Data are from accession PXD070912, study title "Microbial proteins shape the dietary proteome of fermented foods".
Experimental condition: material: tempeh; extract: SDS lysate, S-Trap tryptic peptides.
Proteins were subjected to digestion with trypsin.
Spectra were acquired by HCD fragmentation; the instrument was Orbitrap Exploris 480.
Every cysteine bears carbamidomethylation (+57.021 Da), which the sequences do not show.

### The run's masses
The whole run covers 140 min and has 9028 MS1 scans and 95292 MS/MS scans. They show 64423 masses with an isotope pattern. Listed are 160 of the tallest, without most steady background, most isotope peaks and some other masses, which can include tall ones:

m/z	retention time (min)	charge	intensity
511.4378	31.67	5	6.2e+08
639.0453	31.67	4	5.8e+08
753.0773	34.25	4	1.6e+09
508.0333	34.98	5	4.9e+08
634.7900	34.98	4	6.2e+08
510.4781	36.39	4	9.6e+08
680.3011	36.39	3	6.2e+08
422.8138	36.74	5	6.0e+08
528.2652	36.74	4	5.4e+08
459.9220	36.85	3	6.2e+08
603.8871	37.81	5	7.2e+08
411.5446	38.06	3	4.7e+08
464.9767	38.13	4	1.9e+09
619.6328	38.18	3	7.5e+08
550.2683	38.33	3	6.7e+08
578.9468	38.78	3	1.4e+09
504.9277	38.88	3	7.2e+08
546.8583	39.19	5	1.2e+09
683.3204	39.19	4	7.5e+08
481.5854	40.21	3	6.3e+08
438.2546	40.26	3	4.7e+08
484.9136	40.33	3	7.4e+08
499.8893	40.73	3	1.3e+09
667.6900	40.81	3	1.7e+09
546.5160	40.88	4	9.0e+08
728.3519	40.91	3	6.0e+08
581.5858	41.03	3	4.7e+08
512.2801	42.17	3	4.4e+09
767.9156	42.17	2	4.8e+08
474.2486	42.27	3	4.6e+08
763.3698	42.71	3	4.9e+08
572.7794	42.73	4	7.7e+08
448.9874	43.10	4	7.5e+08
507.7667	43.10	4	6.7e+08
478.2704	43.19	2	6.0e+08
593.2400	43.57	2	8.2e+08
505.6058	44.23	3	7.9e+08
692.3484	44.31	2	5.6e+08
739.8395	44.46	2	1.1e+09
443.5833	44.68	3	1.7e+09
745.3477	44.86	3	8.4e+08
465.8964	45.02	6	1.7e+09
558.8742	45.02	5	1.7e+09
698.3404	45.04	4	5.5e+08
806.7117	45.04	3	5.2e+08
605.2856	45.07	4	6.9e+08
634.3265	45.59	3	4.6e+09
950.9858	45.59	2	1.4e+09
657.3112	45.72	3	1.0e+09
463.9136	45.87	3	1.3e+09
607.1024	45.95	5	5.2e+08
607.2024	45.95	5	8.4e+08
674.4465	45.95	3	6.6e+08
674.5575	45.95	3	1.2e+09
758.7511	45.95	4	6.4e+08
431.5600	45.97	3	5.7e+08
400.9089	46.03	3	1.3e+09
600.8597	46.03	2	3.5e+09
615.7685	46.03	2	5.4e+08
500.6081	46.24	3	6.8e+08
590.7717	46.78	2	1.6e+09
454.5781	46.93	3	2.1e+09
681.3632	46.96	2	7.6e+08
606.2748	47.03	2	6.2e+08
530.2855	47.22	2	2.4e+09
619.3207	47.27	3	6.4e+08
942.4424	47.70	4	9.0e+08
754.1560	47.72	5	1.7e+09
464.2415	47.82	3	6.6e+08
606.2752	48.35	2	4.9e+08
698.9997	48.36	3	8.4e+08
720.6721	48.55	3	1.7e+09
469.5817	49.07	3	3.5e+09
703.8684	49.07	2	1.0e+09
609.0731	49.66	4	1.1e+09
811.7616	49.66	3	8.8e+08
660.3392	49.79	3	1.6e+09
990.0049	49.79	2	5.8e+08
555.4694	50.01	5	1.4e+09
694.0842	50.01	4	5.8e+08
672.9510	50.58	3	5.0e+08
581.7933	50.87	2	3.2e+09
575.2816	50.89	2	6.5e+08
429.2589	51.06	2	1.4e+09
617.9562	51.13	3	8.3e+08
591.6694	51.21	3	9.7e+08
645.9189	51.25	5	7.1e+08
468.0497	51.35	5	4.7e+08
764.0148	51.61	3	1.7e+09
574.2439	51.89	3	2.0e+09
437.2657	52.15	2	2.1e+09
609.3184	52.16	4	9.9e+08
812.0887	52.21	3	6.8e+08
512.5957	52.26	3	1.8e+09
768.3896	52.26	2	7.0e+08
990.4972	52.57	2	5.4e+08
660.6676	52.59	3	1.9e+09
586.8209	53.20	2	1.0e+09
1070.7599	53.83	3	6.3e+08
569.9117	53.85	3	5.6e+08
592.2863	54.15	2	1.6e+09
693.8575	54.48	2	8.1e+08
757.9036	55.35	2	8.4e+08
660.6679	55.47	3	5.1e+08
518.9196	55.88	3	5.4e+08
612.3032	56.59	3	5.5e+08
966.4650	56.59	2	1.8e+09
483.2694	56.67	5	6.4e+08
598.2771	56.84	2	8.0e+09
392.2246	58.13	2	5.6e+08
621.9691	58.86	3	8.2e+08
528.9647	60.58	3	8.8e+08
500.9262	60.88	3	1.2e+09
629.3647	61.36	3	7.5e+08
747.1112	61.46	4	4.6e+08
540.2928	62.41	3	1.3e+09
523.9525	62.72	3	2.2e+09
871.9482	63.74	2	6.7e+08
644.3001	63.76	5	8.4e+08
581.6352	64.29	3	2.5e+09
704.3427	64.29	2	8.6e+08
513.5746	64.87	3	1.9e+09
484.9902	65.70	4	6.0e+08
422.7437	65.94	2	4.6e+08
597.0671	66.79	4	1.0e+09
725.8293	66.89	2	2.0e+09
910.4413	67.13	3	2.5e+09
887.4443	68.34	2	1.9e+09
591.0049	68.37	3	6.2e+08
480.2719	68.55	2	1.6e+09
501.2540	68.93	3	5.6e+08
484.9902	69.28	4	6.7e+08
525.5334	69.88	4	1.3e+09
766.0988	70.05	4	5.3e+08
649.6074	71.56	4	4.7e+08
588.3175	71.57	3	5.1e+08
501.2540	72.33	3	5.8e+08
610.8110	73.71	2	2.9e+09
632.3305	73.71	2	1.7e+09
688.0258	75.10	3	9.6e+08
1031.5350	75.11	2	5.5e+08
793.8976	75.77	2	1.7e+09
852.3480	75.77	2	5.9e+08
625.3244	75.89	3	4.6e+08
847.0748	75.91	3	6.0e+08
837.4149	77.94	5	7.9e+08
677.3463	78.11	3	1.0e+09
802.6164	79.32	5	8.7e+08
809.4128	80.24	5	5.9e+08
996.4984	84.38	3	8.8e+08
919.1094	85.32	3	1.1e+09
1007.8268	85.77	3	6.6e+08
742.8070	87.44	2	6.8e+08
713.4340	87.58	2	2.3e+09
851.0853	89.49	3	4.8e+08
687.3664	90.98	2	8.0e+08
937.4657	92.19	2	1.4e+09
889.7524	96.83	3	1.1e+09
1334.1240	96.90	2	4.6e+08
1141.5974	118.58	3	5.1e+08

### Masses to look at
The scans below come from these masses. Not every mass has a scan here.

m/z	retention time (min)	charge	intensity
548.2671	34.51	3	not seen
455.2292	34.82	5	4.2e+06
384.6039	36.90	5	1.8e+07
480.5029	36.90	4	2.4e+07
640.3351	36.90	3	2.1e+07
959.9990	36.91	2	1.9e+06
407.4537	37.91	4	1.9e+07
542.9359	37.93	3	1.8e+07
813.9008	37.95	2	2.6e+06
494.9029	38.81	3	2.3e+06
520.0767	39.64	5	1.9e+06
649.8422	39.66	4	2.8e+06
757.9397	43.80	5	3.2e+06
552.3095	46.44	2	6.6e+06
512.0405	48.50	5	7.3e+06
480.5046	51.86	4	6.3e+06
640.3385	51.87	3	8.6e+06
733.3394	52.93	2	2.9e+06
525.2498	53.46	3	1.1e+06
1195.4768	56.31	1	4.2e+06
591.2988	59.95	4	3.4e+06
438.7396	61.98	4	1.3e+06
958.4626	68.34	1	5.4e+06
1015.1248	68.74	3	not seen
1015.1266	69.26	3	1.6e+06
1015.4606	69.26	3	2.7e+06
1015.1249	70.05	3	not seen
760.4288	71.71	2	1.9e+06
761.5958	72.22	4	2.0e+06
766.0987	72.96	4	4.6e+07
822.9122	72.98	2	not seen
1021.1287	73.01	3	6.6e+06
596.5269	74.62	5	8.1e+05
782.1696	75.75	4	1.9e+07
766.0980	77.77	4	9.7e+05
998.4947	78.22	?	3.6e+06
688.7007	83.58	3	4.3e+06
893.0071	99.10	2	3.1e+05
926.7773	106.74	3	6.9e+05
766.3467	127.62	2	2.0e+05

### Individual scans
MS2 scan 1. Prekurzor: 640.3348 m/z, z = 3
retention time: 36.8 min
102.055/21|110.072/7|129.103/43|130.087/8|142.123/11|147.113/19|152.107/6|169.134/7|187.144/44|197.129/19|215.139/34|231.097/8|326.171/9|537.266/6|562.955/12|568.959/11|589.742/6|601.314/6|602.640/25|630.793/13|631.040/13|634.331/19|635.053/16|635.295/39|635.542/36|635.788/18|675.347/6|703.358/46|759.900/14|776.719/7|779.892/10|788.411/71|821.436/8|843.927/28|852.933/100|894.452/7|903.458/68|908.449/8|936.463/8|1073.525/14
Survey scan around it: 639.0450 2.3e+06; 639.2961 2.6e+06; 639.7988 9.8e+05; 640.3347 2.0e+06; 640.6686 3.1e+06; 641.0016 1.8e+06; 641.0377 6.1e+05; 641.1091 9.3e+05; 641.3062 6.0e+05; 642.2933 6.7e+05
Interpreted peaks: 147.11 is y1, 821.44 is y7, 936.46 is y8, 1073.53 is y9, 537.27 is y9++, 601.31 is y10++, 703.36 is y12++, 759.90 is y13++, 788.41 is y14++, 852.93 is y15++, 568.96 is y15+++, 903.46 is y16++, 602.64 is y16+++, 215.14 is b2, 129.10 is y1-H2O, 130.09 is y1-NH3, 779.89 is y14-NH3++, 843.93 is y15-H2O++, 894.45 is y16-H2O++, 197.13 is b2-H2O, 326.17 is b3-H2O, 187.14 is a2, 634.33 is p-H2O+++, 231.10 is internal TE, 102.06 is E immonium, 110.07 is H immonium
What it could be:
1. LTEGLGFKHDQESTTKK 0.99

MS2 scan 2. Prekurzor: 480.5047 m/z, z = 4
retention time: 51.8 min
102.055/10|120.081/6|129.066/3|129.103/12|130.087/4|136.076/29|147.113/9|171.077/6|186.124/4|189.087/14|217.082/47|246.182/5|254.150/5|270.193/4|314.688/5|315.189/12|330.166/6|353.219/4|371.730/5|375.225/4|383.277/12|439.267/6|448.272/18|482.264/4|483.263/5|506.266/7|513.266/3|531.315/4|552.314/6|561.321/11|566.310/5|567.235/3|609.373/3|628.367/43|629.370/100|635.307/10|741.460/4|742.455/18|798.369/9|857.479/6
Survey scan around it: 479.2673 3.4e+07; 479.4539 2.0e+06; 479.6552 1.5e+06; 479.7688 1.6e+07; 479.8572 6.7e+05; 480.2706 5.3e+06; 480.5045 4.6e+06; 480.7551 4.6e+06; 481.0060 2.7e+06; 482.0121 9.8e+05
Interpreted peaks: 147.11 is y1, 246.18 is y2, 506.27 is y4, 635.31 is y5, 798.37 is y6, 270.19 is b2, 383.28 is b3, 609.37 is b5, 448.27 is b8++, 561.32 is b10++, 129.10 is y1-H2O, 130.09 is y1-NH3, 439.27 is b8-H2O++, 552.31 is b10-H2O++, 513.27 is internal PEKGT, 102.06 is E immonium, 136.08 is Y immonium
What it could be:
1. RLLPEKGTPEYEEMVK 0.99
Probable second peptide in the scan: TDIPGVVEK [z=2] - 217.08 is b2, 330.17 is b3, 375.23 is y3, 531.32 is y5, 628.37 is y6

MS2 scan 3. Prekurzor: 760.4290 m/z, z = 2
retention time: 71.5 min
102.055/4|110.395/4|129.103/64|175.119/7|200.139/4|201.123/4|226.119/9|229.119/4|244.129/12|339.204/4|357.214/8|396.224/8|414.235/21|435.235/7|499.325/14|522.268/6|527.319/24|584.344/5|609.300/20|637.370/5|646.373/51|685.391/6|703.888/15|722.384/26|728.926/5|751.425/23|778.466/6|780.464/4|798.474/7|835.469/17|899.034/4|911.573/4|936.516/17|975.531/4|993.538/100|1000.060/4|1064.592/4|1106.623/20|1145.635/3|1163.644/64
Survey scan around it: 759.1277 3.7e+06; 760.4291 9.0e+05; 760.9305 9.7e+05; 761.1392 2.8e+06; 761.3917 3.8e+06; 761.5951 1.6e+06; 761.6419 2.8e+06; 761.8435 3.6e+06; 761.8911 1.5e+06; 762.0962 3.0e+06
Interpreted peaks: 175.12 is y1, 435.24 is y3, 522.27 is y4, 609.30 is y5, 722.38 is y6, 835.47 is y7, 936.52 is y8, 993.54 is y9, 1106.62 is y10, 1163.64 is y11, 646.37 is y12++, 703.89 is y13++, 229.12 is b2, 357.21 is b3, 414.24 is b4, 527.32 is b5, 584.34 is b6, 685.39 is b7, 798.47 is b8, 975.53 is y9-H2O, 1145.64 is y11-H2O, 637.37 is y12-H2O++, 339.20 is b3-H2O, 396.22 is b4-H2O, 780.46 is b8-H2O, 201.12 is a2, 499.33 is a5, 751.43 is p-H2O++, 244.13 is internal DK
What it could be:
1. LDKGIGTIISSPYR 0.99

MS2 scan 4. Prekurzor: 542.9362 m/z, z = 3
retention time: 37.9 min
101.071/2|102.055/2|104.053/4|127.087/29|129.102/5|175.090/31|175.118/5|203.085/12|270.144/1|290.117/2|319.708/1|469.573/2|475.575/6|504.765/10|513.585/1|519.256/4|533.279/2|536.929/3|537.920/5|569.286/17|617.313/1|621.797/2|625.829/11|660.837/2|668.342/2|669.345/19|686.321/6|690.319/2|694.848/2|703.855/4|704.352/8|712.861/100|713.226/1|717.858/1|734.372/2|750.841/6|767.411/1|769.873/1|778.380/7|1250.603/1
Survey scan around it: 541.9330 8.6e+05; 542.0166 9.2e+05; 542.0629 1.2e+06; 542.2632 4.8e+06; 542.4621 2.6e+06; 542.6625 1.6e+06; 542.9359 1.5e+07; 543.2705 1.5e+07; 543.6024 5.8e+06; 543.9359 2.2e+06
Interpreted peaks: 175.12 is y1, 504.77 is y8++, 569.29 is y9++, 625.83 is y10++, 669.35 is y11++, 712.86 is y12++, 475.58 is y12+++, 778.38 is y13++, 519.26 is y13+++, 203.09 is b2, 290.12 is b3, 617.31 is y10-NH3++, 660.84 is y11-NH3++, 703.86 is y12-H2O++, 704.35 is y12-NH3++, 769.87 is y13-NH3++, 175.09 is a2, 536.93 is p-H2O+++, 102.06 is E immonium, 104.05 is M immonium
What it could be:
1. AMSSIEGAKERYER 0.99

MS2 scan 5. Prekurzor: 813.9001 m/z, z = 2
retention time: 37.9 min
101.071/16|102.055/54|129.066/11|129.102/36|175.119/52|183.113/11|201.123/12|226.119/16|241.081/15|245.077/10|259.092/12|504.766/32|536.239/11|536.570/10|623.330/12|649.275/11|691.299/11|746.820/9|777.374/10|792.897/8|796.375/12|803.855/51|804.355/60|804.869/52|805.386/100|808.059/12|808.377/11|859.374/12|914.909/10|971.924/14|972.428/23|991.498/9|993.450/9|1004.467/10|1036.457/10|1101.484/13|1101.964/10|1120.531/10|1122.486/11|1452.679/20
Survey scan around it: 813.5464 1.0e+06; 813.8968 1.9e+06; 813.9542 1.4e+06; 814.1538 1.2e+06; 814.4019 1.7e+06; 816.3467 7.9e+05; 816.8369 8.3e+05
Interpreted peaks: 175.12 is y1, 623.33 is y4, 504.77 is y8++, 1004.47 is b10, 1452.68 is b13, 991.50 is y8-NH3, 1120.53 is y9-NH3, 805.39 is p-NH3++, 102.06 is E immonium
What it could be:
1. AMSSIEGAKERYER 0.60

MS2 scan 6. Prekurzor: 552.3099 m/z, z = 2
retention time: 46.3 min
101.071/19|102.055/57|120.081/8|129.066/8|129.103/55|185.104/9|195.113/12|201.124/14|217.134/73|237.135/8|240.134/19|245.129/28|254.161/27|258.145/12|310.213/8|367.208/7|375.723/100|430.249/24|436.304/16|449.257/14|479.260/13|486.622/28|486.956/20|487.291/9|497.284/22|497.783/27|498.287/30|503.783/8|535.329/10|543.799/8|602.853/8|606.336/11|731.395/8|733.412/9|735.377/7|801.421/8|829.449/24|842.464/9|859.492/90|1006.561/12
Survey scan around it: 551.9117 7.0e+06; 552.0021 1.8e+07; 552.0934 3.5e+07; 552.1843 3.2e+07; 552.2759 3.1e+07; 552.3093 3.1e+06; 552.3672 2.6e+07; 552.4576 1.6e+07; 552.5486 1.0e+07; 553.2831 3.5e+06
Interpreted peaks: 606.34 is y5, 859.49 is y7, 430.25 is y7++, 1006.56 is y8, 503.78 is y8++, 245.13 is b2, 498.29 is b4, 829.45 is b7, 479.26 is b8++, 129.10 is y1-H2O, 258.15 is y2-NH3, 842.46 is y7-NH3, 217.13 is a2, 543.80 is p-NH3++, 101.07 is Q immonium, 120.08 is F immonium
What it could be:
1. PFPRPPHQK 0.99

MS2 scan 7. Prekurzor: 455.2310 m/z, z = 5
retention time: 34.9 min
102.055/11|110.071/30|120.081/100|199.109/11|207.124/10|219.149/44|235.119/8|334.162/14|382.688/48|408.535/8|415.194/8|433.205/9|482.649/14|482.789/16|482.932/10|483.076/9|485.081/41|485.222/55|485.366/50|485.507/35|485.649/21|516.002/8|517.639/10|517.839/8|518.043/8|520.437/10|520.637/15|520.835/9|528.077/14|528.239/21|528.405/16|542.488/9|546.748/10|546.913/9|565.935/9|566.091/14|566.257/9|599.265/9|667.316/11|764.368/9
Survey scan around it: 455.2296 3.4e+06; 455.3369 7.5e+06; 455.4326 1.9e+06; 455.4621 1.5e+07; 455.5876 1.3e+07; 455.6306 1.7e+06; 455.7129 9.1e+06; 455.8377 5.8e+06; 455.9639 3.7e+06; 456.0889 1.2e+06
Interpreted peaks: 415.19 is b3, 102.06 is E immonium, 110.07 is H immonium
What it could be:
1. REETGEEKQSSLEEISKHR 0.60

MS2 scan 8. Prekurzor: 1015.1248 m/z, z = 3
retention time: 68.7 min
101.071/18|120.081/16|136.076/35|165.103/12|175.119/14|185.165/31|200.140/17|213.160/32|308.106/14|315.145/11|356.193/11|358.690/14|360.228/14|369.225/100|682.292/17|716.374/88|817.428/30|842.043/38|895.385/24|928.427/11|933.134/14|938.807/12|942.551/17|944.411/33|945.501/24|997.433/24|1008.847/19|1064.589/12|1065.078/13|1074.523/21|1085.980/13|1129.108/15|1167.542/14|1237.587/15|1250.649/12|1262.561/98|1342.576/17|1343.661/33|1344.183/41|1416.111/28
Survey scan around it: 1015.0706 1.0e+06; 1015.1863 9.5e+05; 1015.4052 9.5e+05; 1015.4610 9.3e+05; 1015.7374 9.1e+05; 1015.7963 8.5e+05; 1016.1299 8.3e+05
Interpreted peaks: 175.12 is y1, 682.29 is y6, 997.43 is y9, 1167.54 is y11, 928.43 is y17++, 1085.98 is y20++, 1262.56 is y23++, 1342.58 is y24++, 895.39 is y24+++, 1416.11 is y25++, 944.41 is y25+++, 213.16 is b2, 360.23 is b3, 185.17 is a2, 101.07 is Q immonium, 120.08 is F immonium
What it could be:
1. LVFCPQQAEDDKCGDIGISIDHDDGT[-18.0106]R 0.20
2. LVFCPQQAEDDKCGDIGISIDHDD[-18.0106]GTR 0.10
3. LVFCPQQAEDDKCGDIGISIDHD[-18.0106]DGTR 0.10

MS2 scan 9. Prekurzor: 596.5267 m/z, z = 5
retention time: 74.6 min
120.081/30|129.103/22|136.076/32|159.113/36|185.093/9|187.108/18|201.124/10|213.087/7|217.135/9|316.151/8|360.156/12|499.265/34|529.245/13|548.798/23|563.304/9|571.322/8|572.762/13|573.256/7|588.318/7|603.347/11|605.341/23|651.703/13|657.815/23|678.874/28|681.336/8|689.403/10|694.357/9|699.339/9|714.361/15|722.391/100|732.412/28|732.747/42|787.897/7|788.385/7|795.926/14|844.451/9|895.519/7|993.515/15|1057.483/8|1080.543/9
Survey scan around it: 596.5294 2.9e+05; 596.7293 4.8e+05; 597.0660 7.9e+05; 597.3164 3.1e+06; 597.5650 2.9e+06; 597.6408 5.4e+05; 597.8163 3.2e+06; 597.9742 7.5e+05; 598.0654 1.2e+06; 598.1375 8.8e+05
Interpreted peaks: no assignments
What it could be: unknown

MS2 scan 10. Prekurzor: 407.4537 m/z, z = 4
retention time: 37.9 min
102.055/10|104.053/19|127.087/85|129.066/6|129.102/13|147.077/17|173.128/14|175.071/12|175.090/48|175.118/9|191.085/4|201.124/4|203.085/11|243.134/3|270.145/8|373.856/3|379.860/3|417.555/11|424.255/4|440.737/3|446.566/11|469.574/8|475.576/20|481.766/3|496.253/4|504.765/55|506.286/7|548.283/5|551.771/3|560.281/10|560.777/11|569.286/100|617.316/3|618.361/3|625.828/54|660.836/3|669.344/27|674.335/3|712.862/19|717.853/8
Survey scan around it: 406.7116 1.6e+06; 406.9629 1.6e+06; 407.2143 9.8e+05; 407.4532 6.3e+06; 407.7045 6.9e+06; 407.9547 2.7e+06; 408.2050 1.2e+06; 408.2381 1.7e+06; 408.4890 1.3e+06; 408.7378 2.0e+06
The same neutral mass as scan 4, at another charge and at about the same time. The peaks in common include that scan's b2, y1, y8++, y9++, y10++, y11++, y12++ and y12+++.
Interpreted peaks: 175.12 is y1, 440.74 is y6++, 504.77 is y8++, 569.29 is y9++, 379.86 is y9+++, 625.83 is y10++, 417.56 is y10+++, 669.34 is y11++, 446.57 is y11+++, 712.86 is y12++, 475.58 is y12+++, 203.09 is b2, 496.25 is y8-NH3++, 560.28 is y9-H2O++, 560.78 is y9-NH3++, 617.32 is y10-NH3++, 660.84 is y11-NH3++, 175.09 is a2, 129.07 is internal GA, 147.08 is internal SS-CO, 173.13 is internal SI-CO, 175.07 is internal SS, 201.12 is internal SI, 243.13 is internal IE, 102.06 is E immonium, 104.05 is M immonium
What it could be:
1. AMSSIEGAKERYER 0.99

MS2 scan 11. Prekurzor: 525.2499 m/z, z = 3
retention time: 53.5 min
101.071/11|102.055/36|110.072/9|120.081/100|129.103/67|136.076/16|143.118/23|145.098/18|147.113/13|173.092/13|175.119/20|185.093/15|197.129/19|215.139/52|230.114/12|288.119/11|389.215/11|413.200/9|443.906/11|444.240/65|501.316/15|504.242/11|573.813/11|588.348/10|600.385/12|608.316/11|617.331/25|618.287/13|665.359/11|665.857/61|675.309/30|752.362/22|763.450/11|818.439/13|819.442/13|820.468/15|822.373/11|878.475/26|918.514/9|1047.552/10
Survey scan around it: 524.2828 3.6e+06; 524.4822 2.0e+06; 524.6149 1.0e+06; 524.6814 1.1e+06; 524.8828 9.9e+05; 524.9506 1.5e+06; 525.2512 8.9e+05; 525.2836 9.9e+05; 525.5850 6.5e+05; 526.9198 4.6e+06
Interpreted peaks: 175.12 is y1, 389.22 is y3, 504.24 is y4, 618.29 is y5, 675.31 is y6, 822.37 is y7, 752.36 is b6, 102.06 is E immonium, 120.08 is F immonium, 136.08 is Y immonium
What it could be:
1. KFYPSEFGNDVDR 0.99

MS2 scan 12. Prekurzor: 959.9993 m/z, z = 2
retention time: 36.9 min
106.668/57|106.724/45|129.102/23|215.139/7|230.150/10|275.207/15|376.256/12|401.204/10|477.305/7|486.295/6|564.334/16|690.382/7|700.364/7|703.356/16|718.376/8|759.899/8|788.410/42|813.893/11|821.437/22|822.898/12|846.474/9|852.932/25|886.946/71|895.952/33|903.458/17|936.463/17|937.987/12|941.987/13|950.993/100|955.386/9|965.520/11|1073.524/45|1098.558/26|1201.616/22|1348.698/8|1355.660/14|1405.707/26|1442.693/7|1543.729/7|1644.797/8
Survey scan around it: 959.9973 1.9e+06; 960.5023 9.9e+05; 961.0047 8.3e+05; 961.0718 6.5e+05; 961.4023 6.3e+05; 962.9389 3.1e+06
Same neutral mass as scan 1, at another charge and at about the same time. Recurring here: that scan's y7, y8, y9, y12++, y13++, y14++, y15++ and y16++.
Interpreted peaks: 275.21 is y2, 376.26 is y3, 477.31 is y4, 564.33 is y5, 821.44 is y7, 936.46 is y8, 1073.52 is y9, 1201.62 is y10, 1348.70 is y11, 1405.71 is y12, 703.36 is y12++, 759.90 is y13++, 788.41 is y14++, 852.93 is y15++, 903.46 is y16++, 215.14 is b2, 401.20 is b4, 718.38 is b7, 846.47 is b8, 1098.56 is b10, 1355.66 is b12, 1442.69 is b13, 1543.73 is b14, 1644.80 is b15, 822.90 is b15++, 886.95 is b16++, 129.10 is y1-H2O, 700.36 is b7-H2O, 965.52 is b9-H2O, 813.89 is b15-H2O++, 690.38 is a7, 950.99 is p-H2O++, 230.15 is internal TK
What it could be:
1. LTEGLGFKHDQESTTKK 0.99

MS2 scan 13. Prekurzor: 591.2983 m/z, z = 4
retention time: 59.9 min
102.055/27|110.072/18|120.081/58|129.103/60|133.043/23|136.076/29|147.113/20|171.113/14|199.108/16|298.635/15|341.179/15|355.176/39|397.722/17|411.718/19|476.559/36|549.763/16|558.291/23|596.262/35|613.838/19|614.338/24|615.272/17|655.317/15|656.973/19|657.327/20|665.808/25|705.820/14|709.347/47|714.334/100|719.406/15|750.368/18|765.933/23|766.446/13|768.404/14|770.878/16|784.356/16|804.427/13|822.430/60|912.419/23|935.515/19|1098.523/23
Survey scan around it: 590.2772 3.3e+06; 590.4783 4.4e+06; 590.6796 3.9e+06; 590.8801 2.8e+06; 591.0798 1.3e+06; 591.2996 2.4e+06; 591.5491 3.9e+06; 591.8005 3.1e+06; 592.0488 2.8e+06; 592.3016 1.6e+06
Interpreted peaks: 147.11 is y1, 655.32 is y6, 784.36 is y7, 912.42 is y8, 1098.52 is y10, 549.76 is y10++, 665.81 is y12++, 714.33 is y13++, 476.56 is y13+++, 770.88 is y14++, 750.37 is y20+++, 596.26 is b5, 298.64 is b5++, 709.35 is b6, 355.18 is b6++, 822.43 is b7, 411.72 is b7++, 935.52 is b8, 129.10 is y1-H2O, 705.82 is y13-NH3++, 804.43 is b7-H2O, 171.11 is internal PT-CO, 199.11 is internal PT, 102.06 is E immonium, 110.07 is H immonium, 133.04 is C(cam) immonium
What it could be:
1. ICANHLILPTMSVQEHAGNEK 0.99

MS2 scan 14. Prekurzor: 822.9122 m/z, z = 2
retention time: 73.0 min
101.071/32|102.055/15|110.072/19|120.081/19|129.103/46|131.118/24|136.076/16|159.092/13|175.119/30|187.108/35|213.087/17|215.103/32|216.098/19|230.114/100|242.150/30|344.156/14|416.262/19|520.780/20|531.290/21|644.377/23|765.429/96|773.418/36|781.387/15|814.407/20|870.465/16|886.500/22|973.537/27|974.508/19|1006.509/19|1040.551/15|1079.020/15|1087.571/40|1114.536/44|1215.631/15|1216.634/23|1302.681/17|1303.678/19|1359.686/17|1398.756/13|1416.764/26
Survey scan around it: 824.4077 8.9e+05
Interpreted peaks: 175.12 is y1, 416.26 is y4, 531.29 is y5, 644.38 is y6, 773.42 is y7, 886.50 is y8, 973.54 is y9, 1087.57 is y10, 1215.63 is y11, 1302.68 is y12, 1359.69 is y13, 215.10 is b2, 1114.54 is b11, 187.11 is a2, 814.41 is p-NH3++, 216.10 is internal AGS, 242.15 is internal GLA, 344.16 is internal AGSQ, 101.07 is Q immonium, 102.06 is E immonium, 1216.63 is y11 M+1, 1303.68 is y12 M+1
What it could be:
1. DVAGSQNSLEIDGLAR 0.99

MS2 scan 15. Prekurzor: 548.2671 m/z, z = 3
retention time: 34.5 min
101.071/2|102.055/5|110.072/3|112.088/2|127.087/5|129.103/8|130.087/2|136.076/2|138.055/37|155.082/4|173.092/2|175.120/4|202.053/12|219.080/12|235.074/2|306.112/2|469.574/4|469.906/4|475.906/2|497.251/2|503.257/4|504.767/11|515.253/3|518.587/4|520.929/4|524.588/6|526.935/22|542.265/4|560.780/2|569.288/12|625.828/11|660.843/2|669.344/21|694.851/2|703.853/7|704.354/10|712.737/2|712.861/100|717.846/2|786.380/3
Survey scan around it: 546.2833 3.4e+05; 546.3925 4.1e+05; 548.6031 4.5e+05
Relative to scan 4, this peptide measures about 15.99 Da heavier. Recurring here: scan 4's y1, y8++, y9++, y10++, y11++ and y12++. Moved by the same mass, divided by the ion's charge: scan 4's b2 to 219.08, b3 to 306.11, y13++ to 786.38, y13+++ to 524.59.
Interpreted peaks: 175.12 is y1, 504.77 is y8++, 569.29 is y9++, 625.83 is y10++, 669.34 is y11++, 712.86 is y12++, 786.38 is y13++, 524.59 is y13+++, 219.08 is b2, 306.11 is b3, 560.78 is y9-NH3++, 703.85 is y12-H2O++, 704.35 is y12-NH3++, 155.08 is b2-CH4SO, 526.94 is p-CH4SO+++, 542.27 is p-H2O+++, 235.07 is internal M[+15.9949]S, 102.06 is E immonium, 112.09 is R-NH3 immonium, 136.08 is Y immonium
What it could be:
1. AM[+15.9949]SSIEGAKERYER 0.99

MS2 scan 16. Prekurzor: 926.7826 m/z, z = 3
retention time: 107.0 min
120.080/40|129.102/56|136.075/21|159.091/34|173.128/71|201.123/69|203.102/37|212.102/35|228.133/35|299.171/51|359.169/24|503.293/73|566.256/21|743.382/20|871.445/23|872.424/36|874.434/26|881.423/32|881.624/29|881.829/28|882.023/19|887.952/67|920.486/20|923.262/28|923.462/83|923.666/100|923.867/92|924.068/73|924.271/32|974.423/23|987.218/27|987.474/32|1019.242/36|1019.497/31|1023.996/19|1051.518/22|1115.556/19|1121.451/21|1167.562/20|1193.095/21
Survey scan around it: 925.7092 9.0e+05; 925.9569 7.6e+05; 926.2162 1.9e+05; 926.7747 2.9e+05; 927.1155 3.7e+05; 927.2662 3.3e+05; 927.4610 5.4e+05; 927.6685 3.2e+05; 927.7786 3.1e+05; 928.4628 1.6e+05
Interpreted peaks: 203.10 is y2, 974.42 is y9, 1121.45 is y10, 201.12 is b2, 173.13 is a2, 120.08 is F immonium
What it could be:
1. TVVEEIFSKELDGPIM[+15.9949]FVDDSHAPS 0.60

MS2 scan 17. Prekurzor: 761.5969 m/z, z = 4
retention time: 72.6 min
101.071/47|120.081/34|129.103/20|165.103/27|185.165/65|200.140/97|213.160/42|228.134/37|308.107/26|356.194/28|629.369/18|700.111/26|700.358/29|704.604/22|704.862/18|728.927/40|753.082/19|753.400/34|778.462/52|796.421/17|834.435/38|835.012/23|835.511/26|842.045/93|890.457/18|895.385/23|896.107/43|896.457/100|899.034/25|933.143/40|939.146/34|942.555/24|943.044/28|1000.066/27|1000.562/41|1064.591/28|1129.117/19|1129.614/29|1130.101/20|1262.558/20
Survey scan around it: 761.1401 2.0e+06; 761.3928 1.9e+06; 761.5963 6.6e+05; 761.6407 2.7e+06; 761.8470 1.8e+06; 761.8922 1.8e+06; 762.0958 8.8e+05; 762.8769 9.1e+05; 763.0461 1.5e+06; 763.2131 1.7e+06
Interpreted peaks: no assignments
What it could be: unidentified

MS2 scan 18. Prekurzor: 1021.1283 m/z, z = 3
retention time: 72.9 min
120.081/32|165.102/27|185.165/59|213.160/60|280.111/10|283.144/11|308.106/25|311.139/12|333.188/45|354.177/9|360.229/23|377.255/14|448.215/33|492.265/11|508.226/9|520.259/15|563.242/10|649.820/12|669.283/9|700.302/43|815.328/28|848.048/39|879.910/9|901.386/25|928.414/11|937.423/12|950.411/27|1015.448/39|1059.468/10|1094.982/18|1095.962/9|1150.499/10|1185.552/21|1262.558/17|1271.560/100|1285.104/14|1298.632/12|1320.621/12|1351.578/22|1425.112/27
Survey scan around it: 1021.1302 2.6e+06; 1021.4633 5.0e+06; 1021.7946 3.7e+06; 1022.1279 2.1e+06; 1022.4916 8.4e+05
Interpreted peaks: 333.19 is y3, 448.22 is y4, 563.24 is y5, 700.30 is y6, 815.33 is y7, 928.41 is y8, 1015.45 is y9, 508.23 is y9++, 1185.55 is y11, 1298.63 is y12, 649.82 is y12++, 879.91 is y16++, 937.42 is y17++, 1094.98 is y20++, 1271.56 is y23++, 1351.58 is y24++, 901.39 is y24+++, 1425.11 is y25++, 950.41 is y25+++, 213.16 is b2, 360.23 is b3, 520.26 is b4, 1150.50 is y21-NH3++, 1262.56 is y23-H2O++, 185.17 is a2, 492.27 is a4, 280.11 is internal FC-CO, 308.11 is internal FC, 354.18 is internal PQQ, 669.28 is internal PQQAED, 120.08 is F immonium
What it could be:
1. LVFCPQQAEDDKCGDIGISIDHDDGTR 0.99

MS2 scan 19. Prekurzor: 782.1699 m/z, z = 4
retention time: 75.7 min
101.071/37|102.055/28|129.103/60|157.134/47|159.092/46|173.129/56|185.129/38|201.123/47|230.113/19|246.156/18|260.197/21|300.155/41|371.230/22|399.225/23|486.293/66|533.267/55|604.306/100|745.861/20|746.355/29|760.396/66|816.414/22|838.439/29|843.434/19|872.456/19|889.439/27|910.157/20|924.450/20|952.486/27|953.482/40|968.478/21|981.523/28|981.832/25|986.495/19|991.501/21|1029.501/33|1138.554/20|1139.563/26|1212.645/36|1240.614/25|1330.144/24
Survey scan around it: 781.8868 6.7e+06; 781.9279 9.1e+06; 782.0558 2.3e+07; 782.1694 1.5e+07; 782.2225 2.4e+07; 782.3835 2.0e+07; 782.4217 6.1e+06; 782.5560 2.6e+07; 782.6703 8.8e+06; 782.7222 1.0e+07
Interpreted peaks: 246.16 is y2, 533.27 is y5, 604.31 is y6, 760.40 is y8, 889.44 is y9, 185.13 is b2, 300.16 is b3, 399.23 is b4, 157.13 is a2, 371.23 is a4, 230.11 is internal TGA, 101.07 is Q immonium, 102.06 is E immonium
What it could be:
1. LADVLTGATAKLPADKAATLQDAEGVASAEAR picked at isotope +1 0.75
2. LADVLTGATAKLPADKAATLQ[+0.9840]DAEGVASAEAR 0.10

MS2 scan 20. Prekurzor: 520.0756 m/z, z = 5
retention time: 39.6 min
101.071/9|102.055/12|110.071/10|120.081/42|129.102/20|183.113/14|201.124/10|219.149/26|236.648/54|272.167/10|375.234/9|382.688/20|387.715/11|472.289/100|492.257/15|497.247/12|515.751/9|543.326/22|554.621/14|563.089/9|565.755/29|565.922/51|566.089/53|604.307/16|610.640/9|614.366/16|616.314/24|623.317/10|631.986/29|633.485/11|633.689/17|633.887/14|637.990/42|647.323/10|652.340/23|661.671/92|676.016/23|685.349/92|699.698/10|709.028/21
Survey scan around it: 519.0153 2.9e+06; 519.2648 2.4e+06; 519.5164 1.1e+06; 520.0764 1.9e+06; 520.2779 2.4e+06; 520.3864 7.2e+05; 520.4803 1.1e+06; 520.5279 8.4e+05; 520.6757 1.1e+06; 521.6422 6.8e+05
Interpreted peaks: 375.23 is y3, 472.29 is y4, 236.65 is y4++, 543.33 is y5, 272.17 is y5++, 614.37 is y6, 497.25 is b9++, 604.31 is b18+++, 637.99 is b19+++, 661.67 is b20+++, 685.35 is b21+++, 709.03 is b22+++, 102.06 is y1-H2O, 101.07 is Q immonium
What it could be:
1. RDDAPRPGQPGQGPRPAGTAAAPVRT 0.90

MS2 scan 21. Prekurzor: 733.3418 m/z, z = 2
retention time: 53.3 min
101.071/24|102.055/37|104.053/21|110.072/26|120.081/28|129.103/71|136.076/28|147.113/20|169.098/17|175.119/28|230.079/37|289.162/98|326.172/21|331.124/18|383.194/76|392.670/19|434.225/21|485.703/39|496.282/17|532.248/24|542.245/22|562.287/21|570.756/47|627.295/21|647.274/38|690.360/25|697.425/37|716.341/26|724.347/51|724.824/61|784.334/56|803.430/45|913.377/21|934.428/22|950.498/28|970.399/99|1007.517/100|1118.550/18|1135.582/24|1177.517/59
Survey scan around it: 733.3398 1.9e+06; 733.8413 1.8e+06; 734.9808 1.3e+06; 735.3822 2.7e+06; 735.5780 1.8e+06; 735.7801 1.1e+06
Interpreted peaks: 175.12 is y1, 289.16 is y2, 532.25 is y4, 647.27 is y5, 784.33 is y6, 392.67 is y6++, 913.38 is y7, 970.40 is y8, 485.70 is y8++, 542.25 is y9++, 570.76 is y10++, 627.30 is y11++, 326.17 is b3, 383.19 is b4, 496.28 is b5, 934.43 is b9, 1177.52 is b11, 724.82 is p-NH3++, 101.07 is Q immonium, 102.06 is E immonium, 110.07 is H immonium
What it could be:
1. [-17.0265]-QTLGLGEHDQDNR 0.99
Probable second peptide in the scan: DNTQGFLQQTGEK [z=2] - 147.11 is y1, 230.08 is b2, 331.12 is b3, 434.23 is y4, 562.29 is y5, 803.43 is y7, 950.50 is y8, 1007.52 is y9, 1135.58 is y10

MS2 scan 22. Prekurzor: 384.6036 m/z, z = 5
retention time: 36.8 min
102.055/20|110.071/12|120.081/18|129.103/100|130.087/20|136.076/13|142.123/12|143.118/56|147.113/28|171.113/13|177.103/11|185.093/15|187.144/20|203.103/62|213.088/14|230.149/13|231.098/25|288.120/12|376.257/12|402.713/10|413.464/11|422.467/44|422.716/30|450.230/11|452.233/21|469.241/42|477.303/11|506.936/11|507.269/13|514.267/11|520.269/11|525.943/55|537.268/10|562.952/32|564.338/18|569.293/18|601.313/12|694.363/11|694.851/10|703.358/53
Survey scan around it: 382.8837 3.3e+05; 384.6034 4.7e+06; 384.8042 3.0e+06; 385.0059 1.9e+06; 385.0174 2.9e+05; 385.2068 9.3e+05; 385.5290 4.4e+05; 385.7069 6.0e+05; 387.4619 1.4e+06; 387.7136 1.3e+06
The same neutral mass as scan 1, in a different charge state and at about the same time. The peaks in common include that scan's y1, y9++, y10++ and y12++.
Interpreted peaks: 147.11 is y1, 376.26 is y3, 477.30 is y4, 564.34 is y5, 537.27 is y9++, 601.31 is y10++, 450.23 is y11+++, 703.36 is y12++, 469.24 is y12+++, 506.94 is y13+++, 525.94 is y14+++, 129.10 is y1-H2O, 130.09 is y1-NH3, 230.15 is y4-H2O++, 402.71 is y7-NH3++, 694.85 is y12-NH3++, 187.14 is a2, 143.12 is internal GL-CO, 171.11 is internal GL, 185.09 is internal TT-H2O, 203.10 is internal TT, 213.09 is internal TE-H2O, 231.10 is internal TE, 288.12 is internal TEG, 102.06 is E immonium, 110.07 is H immonium, 120.08 is F immonium, 507.27 is y13+++ M+1
What it could be:
1. LTEGLGFKHDQESTTKK 0.99

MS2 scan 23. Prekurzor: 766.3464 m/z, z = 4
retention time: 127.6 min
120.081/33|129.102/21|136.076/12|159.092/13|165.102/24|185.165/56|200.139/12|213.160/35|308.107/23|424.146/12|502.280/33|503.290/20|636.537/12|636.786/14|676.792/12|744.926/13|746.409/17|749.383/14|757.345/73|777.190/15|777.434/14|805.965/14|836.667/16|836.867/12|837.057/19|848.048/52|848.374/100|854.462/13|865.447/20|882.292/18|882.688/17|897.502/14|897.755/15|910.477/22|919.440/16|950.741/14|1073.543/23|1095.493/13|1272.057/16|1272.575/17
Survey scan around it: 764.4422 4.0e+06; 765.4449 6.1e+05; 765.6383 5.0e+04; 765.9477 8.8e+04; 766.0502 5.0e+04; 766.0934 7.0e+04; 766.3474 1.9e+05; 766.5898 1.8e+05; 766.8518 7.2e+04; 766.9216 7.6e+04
Interpreted peaks: no assignments
What it could be: unassigned

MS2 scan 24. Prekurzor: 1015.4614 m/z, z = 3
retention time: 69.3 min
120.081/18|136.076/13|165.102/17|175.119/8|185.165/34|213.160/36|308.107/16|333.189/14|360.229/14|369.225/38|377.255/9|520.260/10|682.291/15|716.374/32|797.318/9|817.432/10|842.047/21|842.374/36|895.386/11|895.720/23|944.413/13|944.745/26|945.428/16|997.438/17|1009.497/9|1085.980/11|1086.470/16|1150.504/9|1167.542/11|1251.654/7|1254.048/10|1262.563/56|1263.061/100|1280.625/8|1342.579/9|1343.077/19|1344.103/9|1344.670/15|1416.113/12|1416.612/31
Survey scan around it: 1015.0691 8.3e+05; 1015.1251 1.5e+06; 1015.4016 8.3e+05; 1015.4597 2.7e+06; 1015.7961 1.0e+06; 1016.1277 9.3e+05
Interpreted peaks: no assignments
What it could be: no reliable match

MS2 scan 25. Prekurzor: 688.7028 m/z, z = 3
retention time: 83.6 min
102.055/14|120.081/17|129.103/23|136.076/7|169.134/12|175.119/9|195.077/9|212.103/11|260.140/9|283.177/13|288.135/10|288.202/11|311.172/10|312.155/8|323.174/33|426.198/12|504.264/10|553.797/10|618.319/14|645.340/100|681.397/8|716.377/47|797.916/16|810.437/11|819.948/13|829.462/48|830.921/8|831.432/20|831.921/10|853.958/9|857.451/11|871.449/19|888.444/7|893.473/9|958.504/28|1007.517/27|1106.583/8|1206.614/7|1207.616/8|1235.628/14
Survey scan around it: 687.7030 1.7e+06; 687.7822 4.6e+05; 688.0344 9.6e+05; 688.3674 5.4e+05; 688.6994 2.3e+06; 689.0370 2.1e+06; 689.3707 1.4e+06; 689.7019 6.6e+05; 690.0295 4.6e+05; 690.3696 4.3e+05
Interpreted peaks: 175.12 is y1, 288.20 is y2, 645.34 is y5, 323.17 is y5++, 716.38 is y6, 829.46 is y7, 958.50 is y8, 819.95 is y14++, 212.10 is b3, 311.17 is b4, 426.20 is b5, 893.47 is b9, 1007.52 is b10, 504.26 is b10++, 1106.58 is b11, 553.80 is b11++, 1235.63 is b12, 618.32 is b12++, 283.18 is a4, 312.16 is internal PVD, 681.40 is internal PKELNV, 102.06 is E immonium
What it could be:
1. GGPVDPKELNVELAPMEIR 0.99

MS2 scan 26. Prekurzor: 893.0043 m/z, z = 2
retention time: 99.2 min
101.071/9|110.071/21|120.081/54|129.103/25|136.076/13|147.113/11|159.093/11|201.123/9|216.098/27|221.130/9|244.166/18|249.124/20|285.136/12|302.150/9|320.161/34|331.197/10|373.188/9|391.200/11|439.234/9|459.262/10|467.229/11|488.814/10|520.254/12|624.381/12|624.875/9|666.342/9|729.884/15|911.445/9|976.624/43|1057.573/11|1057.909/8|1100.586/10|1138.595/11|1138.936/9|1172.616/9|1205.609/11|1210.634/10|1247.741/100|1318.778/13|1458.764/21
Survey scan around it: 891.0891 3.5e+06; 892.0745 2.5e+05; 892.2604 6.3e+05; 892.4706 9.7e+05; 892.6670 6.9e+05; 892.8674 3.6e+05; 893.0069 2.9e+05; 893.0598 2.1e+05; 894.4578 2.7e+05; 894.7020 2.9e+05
Interpreted peaks: 147.11 is y1, 976.62 is y10, 488.81 is y10++, 1247.74 is y13, 624.38 is y13++, 1318.78 is y14, 249.12 is b2, 320.16 is b3, 467.23 is b4, 129.10 is y1-H2O, 201.12 is y2-NH3, 302.15 is b3-H2O, 520.25 is b5-H2O, 221.13 is a2, 439.23 is a4, 120.08 is F immonium
What it could be:
1. TFAFAPSSPPLPVIAAAK 0.90

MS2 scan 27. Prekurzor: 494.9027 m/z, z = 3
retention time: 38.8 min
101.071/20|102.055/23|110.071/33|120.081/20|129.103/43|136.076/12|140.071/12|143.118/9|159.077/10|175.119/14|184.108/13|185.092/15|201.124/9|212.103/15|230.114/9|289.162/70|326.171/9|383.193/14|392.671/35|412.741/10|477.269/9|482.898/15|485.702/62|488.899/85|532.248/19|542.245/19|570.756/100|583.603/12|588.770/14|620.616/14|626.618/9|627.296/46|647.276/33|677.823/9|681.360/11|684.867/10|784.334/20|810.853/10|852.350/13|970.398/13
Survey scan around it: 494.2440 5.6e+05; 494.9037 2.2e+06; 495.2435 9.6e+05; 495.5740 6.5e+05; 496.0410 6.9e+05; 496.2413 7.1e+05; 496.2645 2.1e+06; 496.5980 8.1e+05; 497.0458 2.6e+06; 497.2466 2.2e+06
Relative to scan 21, this peptide measures about 17.02 Da heavier. The peaks in common include scan 21's y5, y6, y6++, y8, y8++, y9++, y10++ and y11++.
Interpreted peaks: 175.12 is y1, 289.16 is y2, 532.25 is y4, 647.28 is y5, 784.33 is y6, 392.67 is y6++, 970.40 is y8, 485.70 is y8++, 542.25 is y9++, 570.76 is y10++, 627.30 is y11++, 677.82 is y12++, 230.11 is b2, 212.10 is b2-H2O, 326.17 is b3-NH3, 383.19 is b4-NH3, 681.36 is b7-H2O, 588.77 is b11-H2O++, 101.07 is a1, 488.90 is p-H2O+++, 102.06 is E immonium, 110.07 is H immonium
What it could be:
1. QTLGLGEHDQDNR 0.99

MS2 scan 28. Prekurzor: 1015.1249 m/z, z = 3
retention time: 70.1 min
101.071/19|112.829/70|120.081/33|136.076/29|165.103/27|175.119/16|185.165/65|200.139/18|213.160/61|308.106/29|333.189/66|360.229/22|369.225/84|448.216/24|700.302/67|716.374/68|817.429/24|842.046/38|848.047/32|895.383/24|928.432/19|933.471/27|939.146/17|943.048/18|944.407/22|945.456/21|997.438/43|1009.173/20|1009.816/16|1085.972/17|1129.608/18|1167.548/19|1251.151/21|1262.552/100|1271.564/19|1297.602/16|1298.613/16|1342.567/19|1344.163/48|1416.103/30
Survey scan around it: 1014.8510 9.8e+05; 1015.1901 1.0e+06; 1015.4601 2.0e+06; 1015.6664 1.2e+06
Interpreted peaks: 175.12 is y1, 333.19 is y3, 448.22 is y4, 700.30 is y6, 997.44 is y9, 1167.55 is y11, 1085.97 is y20++, 1262.55 is y23++, 1342.57 is y24++, 895.38 is y24+++, 1416.10 is y25++, 944.41 is y25+++, 213.16 is b2, 360.23 is b3, 185.17 is a2, 308.11 is internal FC, 101.07 is Q immonium, 120.08 is F immonium
What it could be:
1. LVFCPQQAEDDKCGDIGIS[-18.0106]IDHDDGTR 0.25
2. LVFCPQQAEDDKCGDIGISID[-18.0106]HDDGTR 0.15

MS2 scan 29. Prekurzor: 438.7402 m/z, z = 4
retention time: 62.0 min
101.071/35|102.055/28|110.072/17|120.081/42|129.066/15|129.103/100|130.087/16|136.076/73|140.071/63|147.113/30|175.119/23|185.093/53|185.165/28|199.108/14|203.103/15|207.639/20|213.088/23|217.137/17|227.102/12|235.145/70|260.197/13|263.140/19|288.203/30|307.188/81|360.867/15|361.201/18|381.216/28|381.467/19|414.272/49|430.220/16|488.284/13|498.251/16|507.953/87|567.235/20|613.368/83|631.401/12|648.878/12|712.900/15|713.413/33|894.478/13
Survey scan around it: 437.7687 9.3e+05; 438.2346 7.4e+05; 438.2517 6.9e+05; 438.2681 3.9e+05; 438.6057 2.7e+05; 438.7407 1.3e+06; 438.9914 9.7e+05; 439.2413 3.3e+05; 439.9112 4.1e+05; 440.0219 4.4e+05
Interpreted peaks: 147.11 is y1, 260.20 is y2, 414.27 is y4, 207.64 is y4++, 713.41 is y7, 712.90 is y13++, 507.95 is y14+++, 381.22 is y14++++, 498.25 is b14+++, 129.10 is y1-H2O, 130.09 is y1-NH3, 213.09 is b2-H2O, 102.06 is a1, 203.10 is a2, 110.07 is H immonium, 120.08 is F immonium, 381.47 is y14++++ M+1
What it could be:
1. ETPEAHVFKADIPGLK 0.65
2. ETPEAHVFKADLPGLK 0.25

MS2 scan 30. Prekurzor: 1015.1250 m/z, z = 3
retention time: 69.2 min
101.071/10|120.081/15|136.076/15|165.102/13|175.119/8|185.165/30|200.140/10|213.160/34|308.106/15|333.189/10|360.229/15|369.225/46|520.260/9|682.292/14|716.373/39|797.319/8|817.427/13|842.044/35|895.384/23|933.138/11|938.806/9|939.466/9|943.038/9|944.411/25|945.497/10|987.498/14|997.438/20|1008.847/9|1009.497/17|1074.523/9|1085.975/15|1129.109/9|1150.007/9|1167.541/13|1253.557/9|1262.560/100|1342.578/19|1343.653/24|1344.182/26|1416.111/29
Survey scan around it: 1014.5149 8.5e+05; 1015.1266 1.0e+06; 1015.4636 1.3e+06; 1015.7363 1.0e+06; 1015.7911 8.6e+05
Interpreted peaks: 175.12 is y1, 333.19 is y3, 682.29 is y6, 797.32 is y7, 997.44 is y9, 1167.54 is y11, 1085.98 is y20++, 1150.01 is y21++, 1262.56 is y23++, 1342.58 is y24++, 895.38 is y24+++, 1416.11 is y25++, 944.41 is y25+++, 213.16 is b2, 360.23 is b3, 520.26 is b4, 1253.56 is y23-H2O++, 185.17 is a2, 308.11 is internal FC, 101.07 is Q immonium, 120.08 is F immonium
What it could be:
1. LVFCPQQAEDDKCGDIGISIDHD[-18.0106]DGTR 0.20
2. LVFCPQQAEDDKCGDIGISIDHDD[-18.0106]GTR 0.20

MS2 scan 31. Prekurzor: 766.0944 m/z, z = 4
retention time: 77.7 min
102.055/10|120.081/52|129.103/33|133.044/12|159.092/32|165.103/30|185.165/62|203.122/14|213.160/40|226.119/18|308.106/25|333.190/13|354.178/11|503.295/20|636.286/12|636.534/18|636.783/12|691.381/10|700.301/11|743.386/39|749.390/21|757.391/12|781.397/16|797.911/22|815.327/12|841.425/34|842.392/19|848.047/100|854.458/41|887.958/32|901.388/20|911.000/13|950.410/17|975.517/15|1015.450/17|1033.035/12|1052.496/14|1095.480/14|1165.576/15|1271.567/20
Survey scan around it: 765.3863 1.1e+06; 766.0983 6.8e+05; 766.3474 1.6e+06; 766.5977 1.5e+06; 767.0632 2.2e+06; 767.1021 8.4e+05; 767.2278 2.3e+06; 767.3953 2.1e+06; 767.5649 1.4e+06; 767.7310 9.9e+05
Same neutral mass as scan 18, at another charge, but 5 min later. Recurring here: that scan's b2, y3, y6, y7, y9, y23++, y24+++ and y25+++.
Interpreted peaks: 333.19 is y3, 700.30 is y6, 815.33 is y7, 1015.45 is y9, 1271.57 is y23++, 848.05 is y23+++, 901.39 is y24+++, 950.41 is y25+++, 213.16 is b2, 185.17 is a2, 354.18 is internal PQQ, 102.06 is E immonium, 120.08 is F immonium, 133.04 is C(cam) immonium
What it could be:
1. LVFCPQQAEDDKCGDIGISIDHDDGTR 0.90

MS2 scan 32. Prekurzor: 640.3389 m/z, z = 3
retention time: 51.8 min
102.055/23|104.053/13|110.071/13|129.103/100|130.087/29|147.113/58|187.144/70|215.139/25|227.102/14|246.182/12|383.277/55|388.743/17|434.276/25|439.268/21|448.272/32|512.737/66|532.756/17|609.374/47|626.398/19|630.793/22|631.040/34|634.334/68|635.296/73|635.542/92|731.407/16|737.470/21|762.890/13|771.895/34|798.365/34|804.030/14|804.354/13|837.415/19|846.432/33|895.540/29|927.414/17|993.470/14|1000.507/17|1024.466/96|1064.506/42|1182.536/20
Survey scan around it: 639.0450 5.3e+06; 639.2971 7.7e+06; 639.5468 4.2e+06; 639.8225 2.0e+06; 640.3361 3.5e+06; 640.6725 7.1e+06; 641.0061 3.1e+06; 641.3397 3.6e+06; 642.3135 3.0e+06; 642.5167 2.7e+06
Same neutral mass as scan 2, in a different charge state and at about the same time. The peaks in common include scan 2's b3, b5, b8++, y1, y2 and y6.
Interpreted peaks: 147.11 is y1, 246.18 is y2, 798.37 is y6, 927.41 is y7, 1024.47 is y8, 512.74 is y8++, 1182.54 is y10, 383.28 is b3, 609.37 is b5, 737.47 is b6, 895.54 is b8, 448.27 is b8++, 771.90 is b13++, 837.42 is b14++, 129.10 is y1-H2O, 130.09 is y1-NH3, 388.74 is b7-H2O++, 439.27 is b8-H2O++, 762.89 is b13-H2O++, 634.33 is p-H2O+++, 227.10 is internal PE, 102.06 is E immonium, 104.05 is M immonium
What it could be:
1. RLLPEKGTPEYEEMVK 0.99

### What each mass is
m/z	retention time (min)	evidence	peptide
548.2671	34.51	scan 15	AM[+15.9949]SSIEGAKERYER
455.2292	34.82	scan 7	REETGEEKQSSLEEISKHR (uncertain)
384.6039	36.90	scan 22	LTEGLGFKHDQESTTKK
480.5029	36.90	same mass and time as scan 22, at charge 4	LTEGLGFKHDQESTTKK
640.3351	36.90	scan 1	LTEGLGFKHDQESTTKK
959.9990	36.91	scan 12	LTEGLGFKHDQESTTKK
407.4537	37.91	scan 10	AMSSIEGAKERYER
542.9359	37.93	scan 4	AMSSIEGAKERYER
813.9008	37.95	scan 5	AMSSIEGAKERYER (uncertain)
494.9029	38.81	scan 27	QTLGLGEHDQDNR
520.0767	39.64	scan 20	RDDAPRPGQPGQGPRPAGTAAAPVRT
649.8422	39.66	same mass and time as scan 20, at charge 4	RDDAPRPGQPGQGPRPAGTAAAPVRT
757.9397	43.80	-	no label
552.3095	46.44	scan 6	PFPRPPHQK
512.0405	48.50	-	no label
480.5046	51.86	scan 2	RLLPEKGTPEYEEMVK
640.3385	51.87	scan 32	RLLPEKGTPEYEEMVK
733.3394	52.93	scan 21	[-17.0265]-QTLGLGEHDQDNR
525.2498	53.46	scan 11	KFYPSEFGNDVDR
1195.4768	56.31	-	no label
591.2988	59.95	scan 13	ICANHLILPTMSVQEHAGNEK
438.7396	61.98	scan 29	ETPEAHVFKADIPGLK (I or L uncertain)
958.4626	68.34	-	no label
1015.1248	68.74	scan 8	LVFCPQQAEDDKCGDIGISIDHDDGT[-18.0106]R (only a guess)
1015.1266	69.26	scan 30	LVFCPQQAEDDKCGDIGISIDHD[-18.0106]DGTR (only a guess)
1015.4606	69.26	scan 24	no label
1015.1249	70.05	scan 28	LVFCPQQAEDDKCGDIGIS[-18.0106]IDHDDGTR (only a guess)
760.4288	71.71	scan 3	LDKGIGTIISSPYR
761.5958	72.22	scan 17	no label
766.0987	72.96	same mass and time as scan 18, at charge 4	LVFCPQQAEDDKCGDIGISIDHDDGTR
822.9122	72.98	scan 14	DVAGSQNSLEIDGLAR
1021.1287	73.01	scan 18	LVFCPQQAEDDKCGDIGISIDHDDGTR
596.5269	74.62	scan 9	no label
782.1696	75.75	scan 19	LADVLTGATAKLPADKAATLQDAEGVASAEAR picked at isotope +1 (uncertain)
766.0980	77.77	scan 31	LVFCPQQAEDDKCGDIGISIDHDDGTR
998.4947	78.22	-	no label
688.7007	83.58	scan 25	GGPVDPKELNVELAPMEIR
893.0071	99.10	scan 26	TFAFAPSSPPLPVIAAAK
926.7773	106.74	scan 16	TVVEEIFSKELDGPIM[+15.9949]FVDDSHAPS (uncertain)
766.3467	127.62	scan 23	no label